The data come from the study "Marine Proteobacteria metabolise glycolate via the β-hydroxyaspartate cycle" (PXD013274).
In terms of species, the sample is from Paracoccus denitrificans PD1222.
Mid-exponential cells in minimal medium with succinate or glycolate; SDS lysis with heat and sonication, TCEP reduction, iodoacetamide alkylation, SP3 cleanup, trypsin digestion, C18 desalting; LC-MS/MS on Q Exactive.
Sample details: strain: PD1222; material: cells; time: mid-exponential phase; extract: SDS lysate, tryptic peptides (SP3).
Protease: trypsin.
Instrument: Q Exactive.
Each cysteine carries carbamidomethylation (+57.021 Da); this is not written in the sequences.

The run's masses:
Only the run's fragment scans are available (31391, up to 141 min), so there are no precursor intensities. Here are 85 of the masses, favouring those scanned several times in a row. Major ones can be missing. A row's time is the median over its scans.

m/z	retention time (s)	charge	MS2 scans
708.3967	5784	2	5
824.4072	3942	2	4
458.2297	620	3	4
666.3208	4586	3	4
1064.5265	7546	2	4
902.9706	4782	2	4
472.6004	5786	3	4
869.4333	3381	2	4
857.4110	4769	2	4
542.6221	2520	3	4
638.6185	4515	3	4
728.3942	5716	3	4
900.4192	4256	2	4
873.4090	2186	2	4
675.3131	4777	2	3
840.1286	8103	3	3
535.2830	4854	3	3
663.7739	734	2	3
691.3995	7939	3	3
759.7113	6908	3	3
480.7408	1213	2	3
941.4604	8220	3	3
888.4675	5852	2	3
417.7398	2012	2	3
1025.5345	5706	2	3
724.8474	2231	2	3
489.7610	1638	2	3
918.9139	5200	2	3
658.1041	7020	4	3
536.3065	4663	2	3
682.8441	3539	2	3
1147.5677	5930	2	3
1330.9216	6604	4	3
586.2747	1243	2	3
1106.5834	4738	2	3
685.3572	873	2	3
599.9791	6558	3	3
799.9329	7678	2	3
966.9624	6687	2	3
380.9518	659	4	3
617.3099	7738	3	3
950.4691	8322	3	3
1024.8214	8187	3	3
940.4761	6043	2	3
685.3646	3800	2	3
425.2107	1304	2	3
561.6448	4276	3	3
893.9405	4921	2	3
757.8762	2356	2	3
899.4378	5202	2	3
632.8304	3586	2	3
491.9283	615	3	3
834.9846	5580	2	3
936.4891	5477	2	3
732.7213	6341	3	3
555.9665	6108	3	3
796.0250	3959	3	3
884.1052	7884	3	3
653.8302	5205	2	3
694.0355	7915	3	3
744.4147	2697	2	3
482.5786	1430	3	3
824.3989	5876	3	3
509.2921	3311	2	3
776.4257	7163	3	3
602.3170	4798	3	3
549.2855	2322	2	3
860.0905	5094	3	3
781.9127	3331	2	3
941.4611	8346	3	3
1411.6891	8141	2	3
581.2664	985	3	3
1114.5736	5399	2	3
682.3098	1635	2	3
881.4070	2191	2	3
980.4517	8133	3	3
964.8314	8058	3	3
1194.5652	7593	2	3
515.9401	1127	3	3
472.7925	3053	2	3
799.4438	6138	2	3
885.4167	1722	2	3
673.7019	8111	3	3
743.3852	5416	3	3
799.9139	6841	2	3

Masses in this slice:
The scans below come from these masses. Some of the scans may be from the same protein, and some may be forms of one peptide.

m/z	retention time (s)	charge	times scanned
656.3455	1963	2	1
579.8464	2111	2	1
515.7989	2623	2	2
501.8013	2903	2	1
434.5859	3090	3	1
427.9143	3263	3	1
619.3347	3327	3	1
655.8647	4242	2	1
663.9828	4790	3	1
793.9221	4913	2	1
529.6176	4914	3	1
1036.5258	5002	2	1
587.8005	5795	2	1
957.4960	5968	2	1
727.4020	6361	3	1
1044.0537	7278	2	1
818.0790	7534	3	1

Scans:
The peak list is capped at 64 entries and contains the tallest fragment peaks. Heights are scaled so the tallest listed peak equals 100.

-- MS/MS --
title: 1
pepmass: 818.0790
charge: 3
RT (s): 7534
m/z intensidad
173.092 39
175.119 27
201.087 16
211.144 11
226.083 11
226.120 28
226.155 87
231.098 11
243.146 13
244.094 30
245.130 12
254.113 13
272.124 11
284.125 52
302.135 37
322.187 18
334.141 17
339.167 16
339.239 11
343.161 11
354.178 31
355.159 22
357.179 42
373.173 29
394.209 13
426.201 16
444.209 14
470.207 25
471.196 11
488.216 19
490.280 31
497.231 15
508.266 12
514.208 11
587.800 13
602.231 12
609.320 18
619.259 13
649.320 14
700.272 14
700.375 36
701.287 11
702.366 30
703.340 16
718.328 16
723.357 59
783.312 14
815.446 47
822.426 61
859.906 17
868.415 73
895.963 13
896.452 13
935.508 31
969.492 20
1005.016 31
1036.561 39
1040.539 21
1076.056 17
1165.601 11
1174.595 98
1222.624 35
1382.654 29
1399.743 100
Marked peaks: y1 +R at 175.119; y4 +LMA at 490.280; y6 +PD at 702.366; y7 +L at 815.446; y10 +PFD at 1174.595; y10(2+) at 587.800; y12 +PK at 1399.743; y12(2+) at 700.375; y15(2+) +DYL at 895.963; y16(2+) +F at 969.492; y17(2+) +A at 1005.016; y18(2+) +A at 1040.539; y19(2+) +A at 1076.056; b2 +AT at 173.092; b3 +E at 302.135; b4 +A at 373.173; b5 +A at 444.209; b3-H2O at 284.125; b4-H2O at 355.159; b5-H2O at 426.201; b6-H2O at 497.231; int EA at 201.087; int LP at 211.144; int PK at 226.155; int TE at 231.098; int PF at 245.130; int EAA-H2O at 254.113; int EAA at 272.124; int AFD at 334.141; int LPK at 339.239; int EAAA at 343.161
Assignment: ATEAAAFDYLPKPFDLPDLMAR (prob. 99%)
Likely also present: ENLMMVPGAQCGETLVNTWFR/3 at m/z 818.38, with b2 at 244.094; y2 at 322.187; b3 at 357.179; b4 at 488.216; y3 at 508.266; y4 at 609.320; b5 at 619.259; b6 at 718.328; y5 at 723.357; y6 at 822.426; y7 at 935.508; y8 at 1036.561; y9 at 1165.601; y10 at 1222.624; y11 at 1382.654

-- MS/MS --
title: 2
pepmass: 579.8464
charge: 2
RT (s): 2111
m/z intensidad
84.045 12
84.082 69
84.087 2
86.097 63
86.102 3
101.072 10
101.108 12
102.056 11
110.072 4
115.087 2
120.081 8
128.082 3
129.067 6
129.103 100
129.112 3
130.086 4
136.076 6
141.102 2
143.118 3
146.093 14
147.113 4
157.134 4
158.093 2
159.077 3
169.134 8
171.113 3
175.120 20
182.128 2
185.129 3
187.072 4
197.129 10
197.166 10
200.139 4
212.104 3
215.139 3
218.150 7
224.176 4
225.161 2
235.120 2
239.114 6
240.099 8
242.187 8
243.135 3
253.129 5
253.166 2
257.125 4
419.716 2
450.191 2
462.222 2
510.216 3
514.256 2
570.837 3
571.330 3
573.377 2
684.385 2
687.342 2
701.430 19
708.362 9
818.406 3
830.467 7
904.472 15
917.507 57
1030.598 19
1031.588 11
Marked peaks: y1 +R at 175.120; y5 at 573.377; y7 +GA at 701.430; y8 +E at 830.467; y9 +S at 917.507; y10 +L at 1030.598; b2 +KL at 242.187; y1-NH3 at 158.093; b2-H2O at 224.176; b2-NH3 at 225.161; a1 at 101.108; precursor-H2O(2+) at 570.837; precursor-NH3(2+) at 571.330; imm(E-H2O) at 84.045; imm(K-NH3) at 84.082; imm(L/I) at 86.097; imm(E) at 102.056; imm(R) at 129.112
Assignment: KLSEGATALIR (prob. 99%)

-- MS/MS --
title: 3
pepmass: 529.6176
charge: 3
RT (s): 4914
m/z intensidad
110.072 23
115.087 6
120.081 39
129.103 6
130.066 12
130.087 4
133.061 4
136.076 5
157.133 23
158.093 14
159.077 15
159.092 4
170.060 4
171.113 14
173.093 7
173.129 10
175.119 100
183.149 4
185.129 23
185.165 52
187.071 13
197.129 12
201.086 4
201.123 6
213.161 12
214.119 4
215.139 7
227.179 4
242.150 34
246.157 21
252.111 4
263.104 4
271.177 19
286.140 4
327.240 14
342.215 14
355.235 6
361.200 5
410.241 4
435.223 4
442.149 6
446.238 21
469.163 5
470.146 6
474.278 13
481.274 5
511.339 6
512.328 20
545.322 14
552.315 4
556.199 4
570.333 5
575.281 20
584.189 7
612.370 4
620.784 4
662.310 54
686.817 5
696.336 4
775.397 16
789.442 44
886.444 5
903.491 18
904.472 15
Marked peaks: y1 +R at 175.119; y2 +A at 246.157; y4 +AE at 446.238; y5 +E at 575.281; y6 +S at 662.310; y7 +I at 775.397; b2 +LA at 185.129; b7 at 612.370; y1-NH3 at 158.093; a2 at 157.133; int AAA at 214.119
Assignment: LALTAAAAEISEAEAR (prob. 99%)

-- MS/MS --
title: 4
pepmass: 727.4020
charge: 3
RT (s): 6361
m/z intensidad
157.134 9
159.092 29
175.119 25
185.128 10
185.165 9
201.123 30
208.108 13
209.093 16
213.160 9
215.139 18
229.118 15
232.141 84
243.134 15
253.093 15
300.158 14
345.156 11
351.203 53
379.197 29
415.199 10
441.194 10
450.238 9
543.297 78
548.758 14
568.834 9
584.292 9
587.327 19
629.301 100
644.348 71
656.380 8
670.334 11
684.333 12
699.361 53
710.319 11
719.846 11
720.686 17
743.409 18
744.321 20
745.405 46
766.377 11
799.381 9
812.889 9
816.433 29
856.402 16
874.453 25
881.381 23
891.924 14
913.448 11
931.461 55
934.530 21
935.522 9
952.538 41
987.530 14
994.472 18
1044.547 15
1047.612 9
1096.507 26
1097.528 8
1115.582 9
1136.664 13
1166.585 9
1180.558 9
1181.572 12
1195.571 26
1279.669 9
Marked peaks: y1 +R at 175.119; y5 at 587.327; y6 +G at 644.348; y8 +AT at 816.433; y9 +D at 931.461; y10 +L at 1044.547; y11 +A at 1115.582; b2 +EI at 243.134; b8 at 952.538; b10 +IA at 1136.664; b10(2+) at 568.834; y9-H2O at 913.448; b8-H2O at 934.530; b9-H2O at 1047.612; a2 at 215.139; int ALD at 300.158
Assignment: EIEKPLLEIALDATGGNQLR (prob. 99%)

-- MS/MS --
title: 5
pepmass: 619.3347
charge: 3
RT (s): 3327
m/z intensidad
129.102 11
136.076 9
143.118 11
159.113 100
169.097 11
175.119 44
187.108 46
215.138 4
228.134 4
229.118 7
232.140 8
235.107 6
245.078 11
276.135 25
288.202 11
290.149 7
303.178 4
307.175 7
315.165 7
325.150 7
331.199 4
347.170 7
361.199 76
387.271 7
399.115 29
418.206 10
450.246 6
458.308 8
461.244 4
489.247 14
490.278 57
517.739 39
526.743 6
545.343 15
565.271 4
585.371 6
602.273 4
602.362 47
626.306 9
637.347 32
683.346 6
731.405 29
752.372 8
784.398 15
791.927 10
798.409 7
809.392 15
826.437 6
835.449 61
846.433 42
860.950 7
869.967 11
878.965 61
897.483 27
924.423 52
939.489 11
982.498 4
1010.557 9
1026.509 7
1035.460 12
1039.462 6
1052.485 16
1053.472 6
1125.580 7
Marked peaks: y1 +R at 175.119; y2 +I at 288.202; y3 +V at 387.271; y4 +A at 458.308; y5 +S at 545.343; y6 +G at 602.362; y7 +E at 731.405; y8 +D at 846.433; y15(2+) at 791.927; y16(2+) +S at 835.449; y17(2+) +S at 878.965; b2 +VS at 187.108; b8 at 784.398; b9 +L at 897.483; b10 +I at 1010.557; b11 +D at 1125.580; y16-H2O(2+) at 826.437; y17-H2O(2+) at 869.967; b2-H2O at 169.097; b7-H2O at 637.347; a2 at 159.113; int ID at 229.118; int DE at 245.078; int GSAV at 315.165
Assignment: VSSGARPELIDEGSAVIR (prob. 99%)

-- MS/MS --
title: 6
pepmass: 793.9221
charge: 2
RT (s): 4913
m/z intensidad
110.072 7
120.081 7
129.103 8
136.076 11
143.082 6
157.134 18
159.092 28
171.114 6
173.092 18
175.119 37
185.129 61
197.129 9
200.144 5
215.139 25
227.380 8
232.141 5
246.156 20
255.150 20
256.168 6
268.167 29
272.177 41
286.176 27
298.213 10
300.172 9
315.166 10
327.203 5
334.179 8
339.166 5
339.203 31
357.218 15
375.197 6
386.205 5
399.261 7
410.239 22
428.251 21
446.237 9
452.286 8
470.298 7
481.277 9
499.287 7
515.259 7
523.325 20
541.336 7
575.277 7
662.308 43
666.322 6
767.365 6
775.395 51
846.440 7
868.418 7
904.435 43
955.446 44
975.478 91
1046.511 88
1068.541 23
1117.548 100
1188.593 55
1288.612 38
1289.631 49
Same neutral mass as scan 3, in a different charge state and at about the same time. Shared peaks include that scan's b2, y1, y2, y4, y5, y6 and y7.
Marked peaks: y1 +R at 175.119; y2 +A at 246.156; y3 +E at 375.197; y4 +A at 446.237; y5 +E at 575.277; y6 +S at 662.308; y7 +I at 775.395; y8 +E at 904.435; y9 +A at 975.478; y10 +A at 1046.511; y11 +A at 1117.548; y12 +A at 1188.593; y13 +T at 1289.631; b2 +LA at 185.129; b3 +L at 298.213; b4 +T at 399.261; b5 +A at 470.298; b6 +A at 541.336; b5-H2O at 452.286; b6-H2O at 523.325; a2 at 157.134; int AA at 143.082; int TA at 173.092; int LT-H2O at 197.129; int LT at 215.139; int ALT-H2O at 268.167; int ALT at 286.176; int TAAA at 315.166
Assignment: LALTAAAAEISEAEAR (prob. 99%)

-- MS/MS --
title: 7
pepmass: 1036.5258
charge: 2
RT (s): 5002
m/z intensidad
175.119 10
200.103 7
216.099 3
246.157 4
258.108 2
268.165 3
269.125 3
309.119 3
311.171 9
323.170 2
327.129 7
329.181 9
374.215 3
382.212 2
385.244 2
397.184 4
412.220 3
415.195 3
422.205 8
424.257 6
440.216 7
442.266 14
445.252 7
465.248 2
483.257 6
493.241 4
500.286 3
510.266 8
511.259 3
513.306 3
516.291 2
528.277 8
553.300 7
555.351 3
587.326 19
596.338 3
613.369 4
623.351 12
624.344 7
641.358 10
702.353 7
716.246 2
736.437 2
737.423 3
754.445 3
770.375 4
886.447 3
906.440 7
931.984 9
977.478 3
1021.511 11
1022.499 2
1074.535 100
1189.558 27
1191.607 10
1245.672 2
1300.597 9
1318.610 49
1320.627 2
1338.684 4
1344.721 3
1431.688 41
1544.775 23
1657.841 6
Marked peaks: y1 +R at 175.119; y2 +A at 246.157; y3 +Q at 374.215; y4 +A at 445.252; y5 +A at 516.291; y6 +A at 587.326; y7 +D at 702.353; y9 +GF at 906.440; y10 +A at 977.478; y11 +P at 1074.535; y12 +D at 1189.558; y13 +E at 1318.610; y14 +I at 1431.688; y15 +L at 1544.775; y16 +L at 1657.841; b2 +AQ at 200.103; b5 +GGT at 415.195; b6 +L at 528.277; b7 +L at 641.358; b8 +I at 754.445; y13-H2O at 1300.597; b5-H2O at 397.184; b6-H2O at 510.266; b7-H2O at 623.351; b7-NH3 at 624.344; b8-H2O at 736.437; b8-NH3 at 737.423; a6 at 500.286; a7 at 613.369; int GGT at 216.099; int DAA at 258.108; int GGTL at 329.181; int GTLL at 385.244
Assignment: AQGGTLLIEDPAGFDAAAQAR (prob. 99%)

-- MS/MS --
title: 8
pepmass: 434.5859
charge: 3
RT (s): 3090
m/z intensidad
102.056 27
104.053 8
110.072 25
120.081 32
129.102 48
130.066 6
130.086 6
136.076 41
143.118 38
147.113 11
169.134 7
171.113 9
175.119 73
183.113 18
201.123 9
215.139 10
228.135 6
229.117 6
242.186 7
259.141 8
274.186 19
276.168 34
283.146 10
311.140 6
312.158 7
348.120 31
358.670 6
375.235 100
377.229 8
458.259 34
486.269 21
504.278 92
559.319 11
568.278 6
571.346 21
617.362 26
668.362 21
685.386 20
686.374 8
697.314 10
Marked peaks: y1 +R at 175.119; y2 +T at 276.168; y3 +V at 375.235; y4 +E at 504.278; y5 +I at 617.362; b2 +KL at 242.186; b4 +TD at 458.259; b5 +L at 571.346; b6 +N at 685.386; y2-NH3 at 259.141; y4-H2O at 486.269; b6-NH3 at 668.362; int VT-H2O at 183.113; int VT at 201.123; int LT at 215.139; int LN at 228.135; int DL at 229.117; imm(E) at 102.056
Assignment: KLTDLNIEVTR (prob. 99%)

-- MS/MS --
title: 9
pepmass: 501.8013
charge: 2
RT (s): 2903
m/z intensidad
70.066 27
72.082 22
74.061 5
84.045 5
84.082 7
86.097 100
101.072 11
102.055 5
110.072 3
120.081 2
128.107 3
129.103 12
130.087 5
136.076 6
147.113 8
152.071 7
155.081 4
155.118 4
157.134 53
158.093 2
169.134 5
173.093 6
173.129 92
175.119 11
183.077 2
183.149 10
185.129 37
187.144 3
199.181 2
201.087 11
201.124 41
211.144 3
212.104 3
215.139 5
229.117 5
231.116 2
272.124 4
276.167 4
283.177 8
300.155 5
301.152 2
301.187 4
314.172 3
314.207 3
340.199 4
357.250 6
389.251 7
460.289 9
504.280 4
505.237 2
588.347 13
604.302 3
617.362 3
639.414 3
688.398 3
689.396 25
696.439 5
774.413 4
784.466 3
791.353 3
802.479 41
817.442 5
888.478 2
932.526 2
Marked peaks: y1 +R at 175.119; y2 +T at 276.167; y3 +L at 389.251; y4 +A at 460.289; y5 +Q at 588.347; y6 +T at 689.396; y7 +L at 802.479; b2 +TV at 201.124; b3 +L at 314.207; y1-NH3 at 158.093; y7-H2O at 784.466; a1 at 74.061; a2 at 173.129; int LT-CO at 187.144; int LT at 215.139; int TQA at 301.152; imm(V) at 72.082; imm(Q-NH3) at 84.045; imm(L/I) at 86.097; imm(Q) at 101.072
Assignment: TVLTQALTR (prob. 99%)
Likely also present: LAEAIDLTR/2 at m/z 501.28, with b2 at 185.129; b3 at 314.172; y4 at 504.280; y5 at 617.362; y6 at 688.398; y7 at 817.442; y8 at 888.478

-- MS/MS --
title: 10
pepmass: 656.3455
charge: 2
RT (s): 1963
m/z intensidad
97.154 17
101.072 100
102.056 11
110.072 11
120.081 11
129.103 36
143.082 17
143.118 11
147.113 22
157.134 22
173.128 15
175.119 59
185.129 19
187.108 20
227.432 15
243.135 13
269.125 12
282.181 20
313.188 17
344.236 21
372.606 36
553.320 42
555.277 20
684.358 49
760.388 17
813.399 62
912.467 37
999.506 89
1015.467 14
Marked peaks: y1 +R at 175.119; y4 +HLQ at 553.320; y5 +M at 684.358; y6 +E at 813.399; y7 +V at 912.467; y8 +S at 999.506; b2 +LA at 185.129; b3 +Q at 313.188; y9-H2O(2+) at 555.277; a2 at 157.134; int SV at 187.108; imm(Q) at 101.072; imm(E) at 102.056; imm(H) at 110.072
Assignment: LAQSVEMHLQR (prob. 99%)

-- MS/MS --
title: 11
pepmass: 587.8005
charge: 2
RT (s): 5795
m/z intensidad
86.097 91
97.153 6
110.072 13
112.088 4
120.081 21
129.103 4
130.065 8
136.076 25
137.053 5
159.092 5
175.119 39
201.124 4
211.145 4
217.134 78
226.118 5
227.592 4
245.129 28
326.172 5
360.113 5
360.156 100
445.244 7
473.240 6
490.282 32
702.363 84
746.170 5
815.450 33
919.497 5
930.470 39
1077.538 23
Relative to scan 1, the neutral mass is about 1277.63 Da lighter. The peaks in common include that scan's y1, y4, y6 and y7.
Marked peaks: y1 +R at 175.119; y4 +LMA at 490.282; y6 +PD at 702.363; y7 +L at 815.450; y8 +D at 930.470; y9 +F at 1077.538; b2 +PF at 245.129; b3 +D at 360.156; b4 +L at 473.240; a2 at 217.134; a4 at 445.244; int LP at 211.145; int DLP at 326.172; imm(L/I) at 86.097; imm(R-NH3) at 112.088; imm(F) at 120.081
Assignment: PFDLPDLMAR (prob. 99%)

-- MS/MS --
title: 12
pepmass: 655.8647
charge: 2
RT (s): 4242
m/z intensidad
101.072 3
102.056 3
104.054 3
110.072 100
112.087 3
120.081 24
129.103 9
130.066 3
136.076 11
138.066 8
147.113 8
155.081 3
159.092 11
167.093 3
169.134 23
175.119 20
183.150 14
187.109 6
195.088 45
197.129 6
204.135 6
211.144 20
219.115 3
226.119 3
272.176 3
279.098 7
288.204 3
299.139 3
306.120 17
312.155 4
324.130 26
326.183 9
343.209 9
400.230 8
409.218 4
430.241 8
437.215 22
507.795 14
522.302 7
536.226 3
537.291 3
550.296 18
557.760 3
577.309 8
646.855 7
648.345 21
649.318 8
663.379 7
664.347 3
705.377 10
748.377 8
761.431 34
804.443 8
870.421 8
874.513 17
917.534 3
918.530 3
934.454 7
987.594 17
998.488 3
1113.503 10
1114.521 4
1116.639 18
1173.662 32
Marked peaks: y1 +R at 175.119; y3 +PA at 343.209; y4 +S at 430.241; y5 +F at 577.309; y6 +A at 648.345; y7 +L at 761.431; y8 +I at 874.513; y9 +L at 987.594; y10 +E at 1116.639; y11 +G at 1173.662; b2 +HG at 195.088; b3 +E at 324.130; b4 +L at 437.215; b5 +I at 550.296; b6 +L at 663.379; y3-NH3 at 326.183; b3-H2O at 306.120; a2 at 167.093; a4 at 409.218; a5 at 522.302; precursor-H2O(2+) at 646.855; imm(E) at 102.056; imm(H) at 110.072; imm(R-NH3) at 112.087; imm(F) at 120.081
Assignment: HGELILAFSPAR (prob. 99%)

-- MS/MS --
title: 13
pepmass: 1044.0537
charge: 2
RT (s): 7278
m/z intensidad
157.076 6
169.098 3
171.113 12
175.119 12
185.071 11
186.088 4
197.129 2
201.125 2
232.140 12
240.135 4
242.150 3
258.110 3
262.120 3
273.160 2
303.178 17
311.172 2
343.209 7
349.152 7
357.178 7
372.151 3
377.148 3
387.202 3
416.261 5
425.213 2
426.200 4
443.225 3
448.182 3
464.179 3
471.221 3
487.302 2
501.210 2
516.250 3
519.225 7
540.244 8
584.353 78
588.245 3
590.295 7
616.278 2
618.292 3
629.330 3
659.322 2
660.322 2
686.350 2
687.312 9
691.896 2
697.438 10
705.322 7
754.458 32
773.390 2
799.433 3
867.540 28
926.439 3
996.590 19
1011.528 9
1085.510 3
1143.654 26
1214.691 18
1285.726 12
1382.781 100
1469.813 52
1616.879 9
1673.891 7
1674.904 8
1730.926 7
Marked peaks: y1 +R at 175.119; y2 +G at 232.140; y3 +A at 303.178; y4 +L at 416.261; y5 +A at 487.302; y6 +P at 584.353; y7 +L at 697.438; y8 +G at 754.458; y9 +L at 867.540; y10 +E at 996.590; y11 +F at 1143.654; y12 +A at 1214.691; y13 +A at 1285.726; y14 +P at 1382.781; y14(2+) at 691.896; y15 +S at 1469.813; y16 +F at 1616.879; y17 +G at 1673.891; y18 +G at 1730.926; b2 +VA at 171.113; b3 +A at 242.150; b4 +D at 357.178; b6 +GG at 471.221; b7 +F at 618.292; b8 +S at 705.322; b8-H2O at 687.312; b11-H2O at 926.439; a6 at 443.225; a7 at 590.295; int PA at 169.098; int PAA at 240.135; int AAD at 258.110; int GGF at 262.120; int GGFS at 349.152; int DGGF at 377.148; int PAAF at 387.202; int PAAFE at 516.250; int PAAFEL at 629.330; y17 isotope at 1674.904
Assignment: VAADGGFSPAAFELGLPALAGR (prob. 99%)

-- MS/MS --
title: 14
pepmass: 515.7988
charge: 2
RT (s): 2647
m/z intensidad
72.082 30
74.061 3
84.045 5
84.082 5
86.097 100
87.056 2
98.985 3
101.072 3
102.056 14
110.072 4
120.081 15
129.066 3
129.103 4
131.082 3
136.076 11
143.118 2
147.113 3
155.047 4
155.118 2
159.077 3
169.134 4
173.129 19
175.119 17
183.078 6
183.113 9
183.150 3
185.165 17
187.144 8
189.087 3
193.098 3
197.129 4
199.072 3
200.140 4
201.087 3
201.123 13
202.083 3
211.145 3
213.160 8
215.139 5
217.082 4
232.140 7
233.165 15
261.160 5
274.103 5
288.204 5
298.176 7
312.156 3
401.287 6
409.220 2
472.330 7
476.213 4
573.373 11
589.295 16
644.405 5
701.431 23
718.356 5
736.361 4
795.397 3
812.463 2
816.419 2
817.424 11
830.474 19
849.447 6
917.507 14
Compared with scan 2, the neutral mass is about 128.10 Da lighter. Shared peaks include scan 2's y1, y5, y7, y8 and y9.
Marked peaks: y1 +R at 175.119; y2 +I at 288.204; y3 +L at 401.287; y5 +TA at 573.373; y6 +A at 644.405; y7 +G at 701.431; y8 +E at 830.474; y9 +S at 917.507; b2 +LS at 201.123; y8-H2O at 812.463; b2-H2O at 183.113; b3-H2O at 312.156; a2 at 173.129; int GA-CO at 101.072; int GA at 129.066; int SE-CO at 189.087; int SE-H2O at 199.072; int SE at 217.082; int SEG at 274.103; imm(T) at 74.061; imm(E-H2O) at 84.045; imm(L/I) at 86.097; imm(E) at 102.056
Assignment: LSEGATALIR (prob. 99%)

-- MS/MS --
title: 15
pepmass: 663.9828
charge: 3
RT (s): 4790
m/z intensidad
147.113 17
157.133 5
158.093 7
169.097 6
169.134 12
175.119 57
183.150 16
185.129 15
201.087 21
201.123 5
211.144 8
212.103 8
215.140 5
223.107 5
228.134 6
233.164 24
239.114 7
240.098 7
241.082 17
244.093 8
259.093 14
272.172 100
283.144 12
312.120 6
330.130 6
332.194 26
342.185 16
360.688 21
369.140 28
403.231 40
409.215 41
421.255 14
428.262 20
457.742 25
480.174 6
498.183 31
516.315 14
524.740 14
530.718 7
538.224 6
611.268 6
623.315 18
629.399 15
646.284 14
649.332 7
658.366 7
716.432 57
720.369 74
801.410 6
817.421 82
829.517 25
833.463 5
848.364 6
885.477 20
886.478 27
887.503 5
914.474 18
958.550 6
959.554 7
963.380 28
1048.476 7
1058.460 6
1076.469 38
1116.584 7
Marked peaks: y1 +R at 175.119; y5 at 623.315; y6 +P at 720.369; y6(2+) at 360.688; y7 +P at 817.421; y7(2+) at 409.215; y8 +P at 914.474; y8(2+) at 457.742; b7 at 848.364; b8 +D at 963.380; b9 +L at 1076.469; y1-NH3 at 158.093; b9-H2O at 1058.460; a2 at 283.144; a9 at 1048.476
Assignment: YFDLHGDDLPPPGLYDR (prob. 90%)

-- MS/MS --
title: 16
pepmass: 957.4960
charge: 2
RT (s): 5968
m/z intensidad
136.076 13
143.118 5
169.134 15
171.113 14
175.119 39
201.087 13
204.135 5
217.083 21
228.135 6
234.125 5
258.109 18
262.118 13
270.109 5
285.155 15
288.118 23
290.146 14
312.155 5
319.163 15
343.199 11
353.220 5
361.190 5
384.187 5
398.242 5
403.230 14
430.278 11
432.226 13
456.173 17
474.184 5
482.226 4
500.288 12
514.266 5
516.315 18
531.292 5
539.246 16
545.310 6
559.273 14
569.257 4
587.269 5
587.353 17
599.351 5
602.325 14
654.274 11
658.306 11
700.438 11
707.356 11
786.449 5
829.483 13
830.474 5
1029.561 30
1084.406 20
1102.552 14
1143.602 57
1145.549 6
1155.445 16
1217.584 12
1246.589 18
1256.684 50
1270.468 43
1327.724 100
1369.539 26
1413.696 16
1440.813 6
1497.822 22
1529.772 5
Marked peaks: y1 +R at 175.119; y2 +D at 290.146; y3 +I at 403.230; y4 +L at 516.315; y5 +A at 587.353; y6 +L at 700.438; y7 +E at 829.483; y9 +AE at 1029.561; y10 +N at 1143.602; y11 +L at 1256.684; y12 +A at 1327.724; y13 +I at 1440.813; y14 +G at 1497.822; b2 +SE at 217.083; b3 +A at 288.118; b5 +EG at 474.184; b6 +I at 587.269; b7 +A at 658.306; b3-H2O at 270.109; b5-H2O at 456.173; b6-H2O at 569.257; a6 at 559.273; int EA at 201.087; int LN at 228.135; int AEG at 258.109
Assignment: SEAEGIALNAEELALIDR (prob. 99%)
Likely also present: IGLNFVDAGDEEDGYDGK/2 at m/z 957.42, with b2 at 171.113; y2 at 204.135; y3 at 319.163; b4 at 398.242; y4 at 482.226; y5 at 539.246; b5 at 545.310; y6 at 654.274; y10 at 1084.406; y11 at 1155.445; y12 at 1270.468; y13 at 1369.539

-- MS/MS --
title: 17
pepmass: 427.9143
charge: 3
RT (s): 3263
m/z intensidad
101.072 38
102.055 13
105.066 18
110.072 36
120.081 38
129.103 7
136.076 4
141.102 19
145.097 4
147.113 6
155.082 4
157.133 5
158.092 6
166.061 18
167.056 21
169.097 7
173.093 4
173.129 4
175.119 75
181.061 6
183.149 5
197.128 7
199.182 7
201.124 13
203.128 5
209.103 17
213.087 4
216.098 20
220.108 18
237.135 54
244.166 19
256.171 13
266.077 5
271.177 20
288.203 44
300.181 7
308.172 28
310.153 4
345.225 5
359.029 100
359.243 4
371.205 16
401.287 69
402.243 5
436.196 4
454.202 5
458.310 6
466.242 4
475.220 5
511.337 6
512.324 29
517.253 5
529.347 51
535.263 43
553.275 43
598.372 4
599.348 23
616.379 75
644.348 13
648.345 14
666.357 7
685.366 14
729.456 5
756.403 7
Marked peaks: y1 +R at 175.119; y2 +L at 288.203; y3 +L at 401.287; y4 +Q at 529.347; y5 +S at 616.379; y6 +L at 729.456; b2 +VH at 237.135; b3 +A at 308.172; b5 +TG at 466.242; b6 +S at 553.275; b7 +L at 666.357; y1-NH3 at 158.092; y2-NH3 at 271.177; y4-H2O at 511.337; y4-NH3 at 512.324; y5-H2O at 598.372; y5-NH3 at 599.348; y5-NH3(2+) at 300.181; b6-H2O at 535.263; b7-H2O at 648.345; int AT-CO at 145.097; int AT-H2O at 155.082; int AT at 173.093; int SL-CO at 173.129; int SL at 201.124; int HA at 209.103; int SQ at 216.098; int HAT at 310.153; imm(Q) at 101.072; imm(H) at 110.072
Assignment: VHATGSLSQLLR (prob. 99%)

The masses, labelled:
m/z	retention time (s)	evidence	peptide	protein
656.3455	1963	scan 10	LAQSVEMHLQR	DNA-binding transcriptional regulator NtrC (A1B9J9)
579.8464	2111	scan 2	KLSEGATALIR	DNA-binding transcriptional regulator NtrC (A1B9J9)
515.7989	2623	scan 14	LSEGATALIR	DNA-binding transcriptional regulator NtrC (A1B9J9)
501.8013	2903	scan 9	TVLTQALTR	DNA-binding transcriptional regulator NtrC (A1B9J9)
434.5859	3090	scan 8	KLTDLNIEVTR	DNA-binding transcriptional regulator NtrC (A1B9J9)
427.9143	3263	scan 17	VHATGSLSQLLR	DNA-binding transcriptional regulator NtrC (A1B9J9)
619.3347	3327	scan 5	VSSGARPELIDEGSAVIR	Malate/L-lactate dehydrogenase (A1B0K8)
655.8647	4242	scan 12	HGELILAFSPAR	Malate/L-lactate dehydrogenase (A1B0K8)
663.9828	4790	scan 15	YFDLHGDDLPPPGLYDR	DNA-binding transcriptional regulator NtrC (A1B9J9)
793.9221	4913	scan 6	LALTAAAAEISEAEAR	DNA-binding transcriptional regulator NtrC (A1B9J9)
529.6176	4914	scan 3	LALTAAAAEISEAEAR	DNA-binding transcriptional regulator NtrC (A1B9J9)
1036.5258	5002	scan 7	AQGGTLLIEDPAGFDAAAQAR	DNA-binding transcriptional regulator NtrC (A1B9J9)
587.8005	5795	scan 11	PFDLPDLMAR	DNA-binding transcriptional regulator NtrC (A1B9J9)
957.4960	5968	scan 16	SEAEGIALNAEELALIDR	Malate/L-lactate dehydrogenase (A1B0K8)
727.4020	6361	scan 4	EIEKPLLEIALDATGGNQLR	DNA-binding transcriptional regulator NtrC (A1B9J9)
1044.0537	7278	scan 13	VAADGGFSPAAFELGLPALAGR	Malate/L-lactate dehydrogenase (A1B0K8)
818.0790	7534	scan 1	ATEAAAFDYLPKPFDLPDLMAR	DNA-binding transcriptional regulator NtrC (A1B9J9)

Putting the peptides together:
- Scans 1, 2, 3, 4, 6, 7, 8, 9, 10, 11, 14, 15 and 17: 12 peptides of DNA-binding transcriptional regulator NtrC (Pden_4129, A1B9J9). These scans cover residues 16-24, 29-40, 92-113, 218-238, 320-330, 348-363, 405-432, 436-455 and 470-480 of its 485 residues.
- Scans 5, 12, 13 and 16: 4 peptides of Malate/L-lactate dehydrogenase (Pden_0941, A1B0K8). These scans cover residues 65-104, 267-278 and 317-334 of its 344 residues.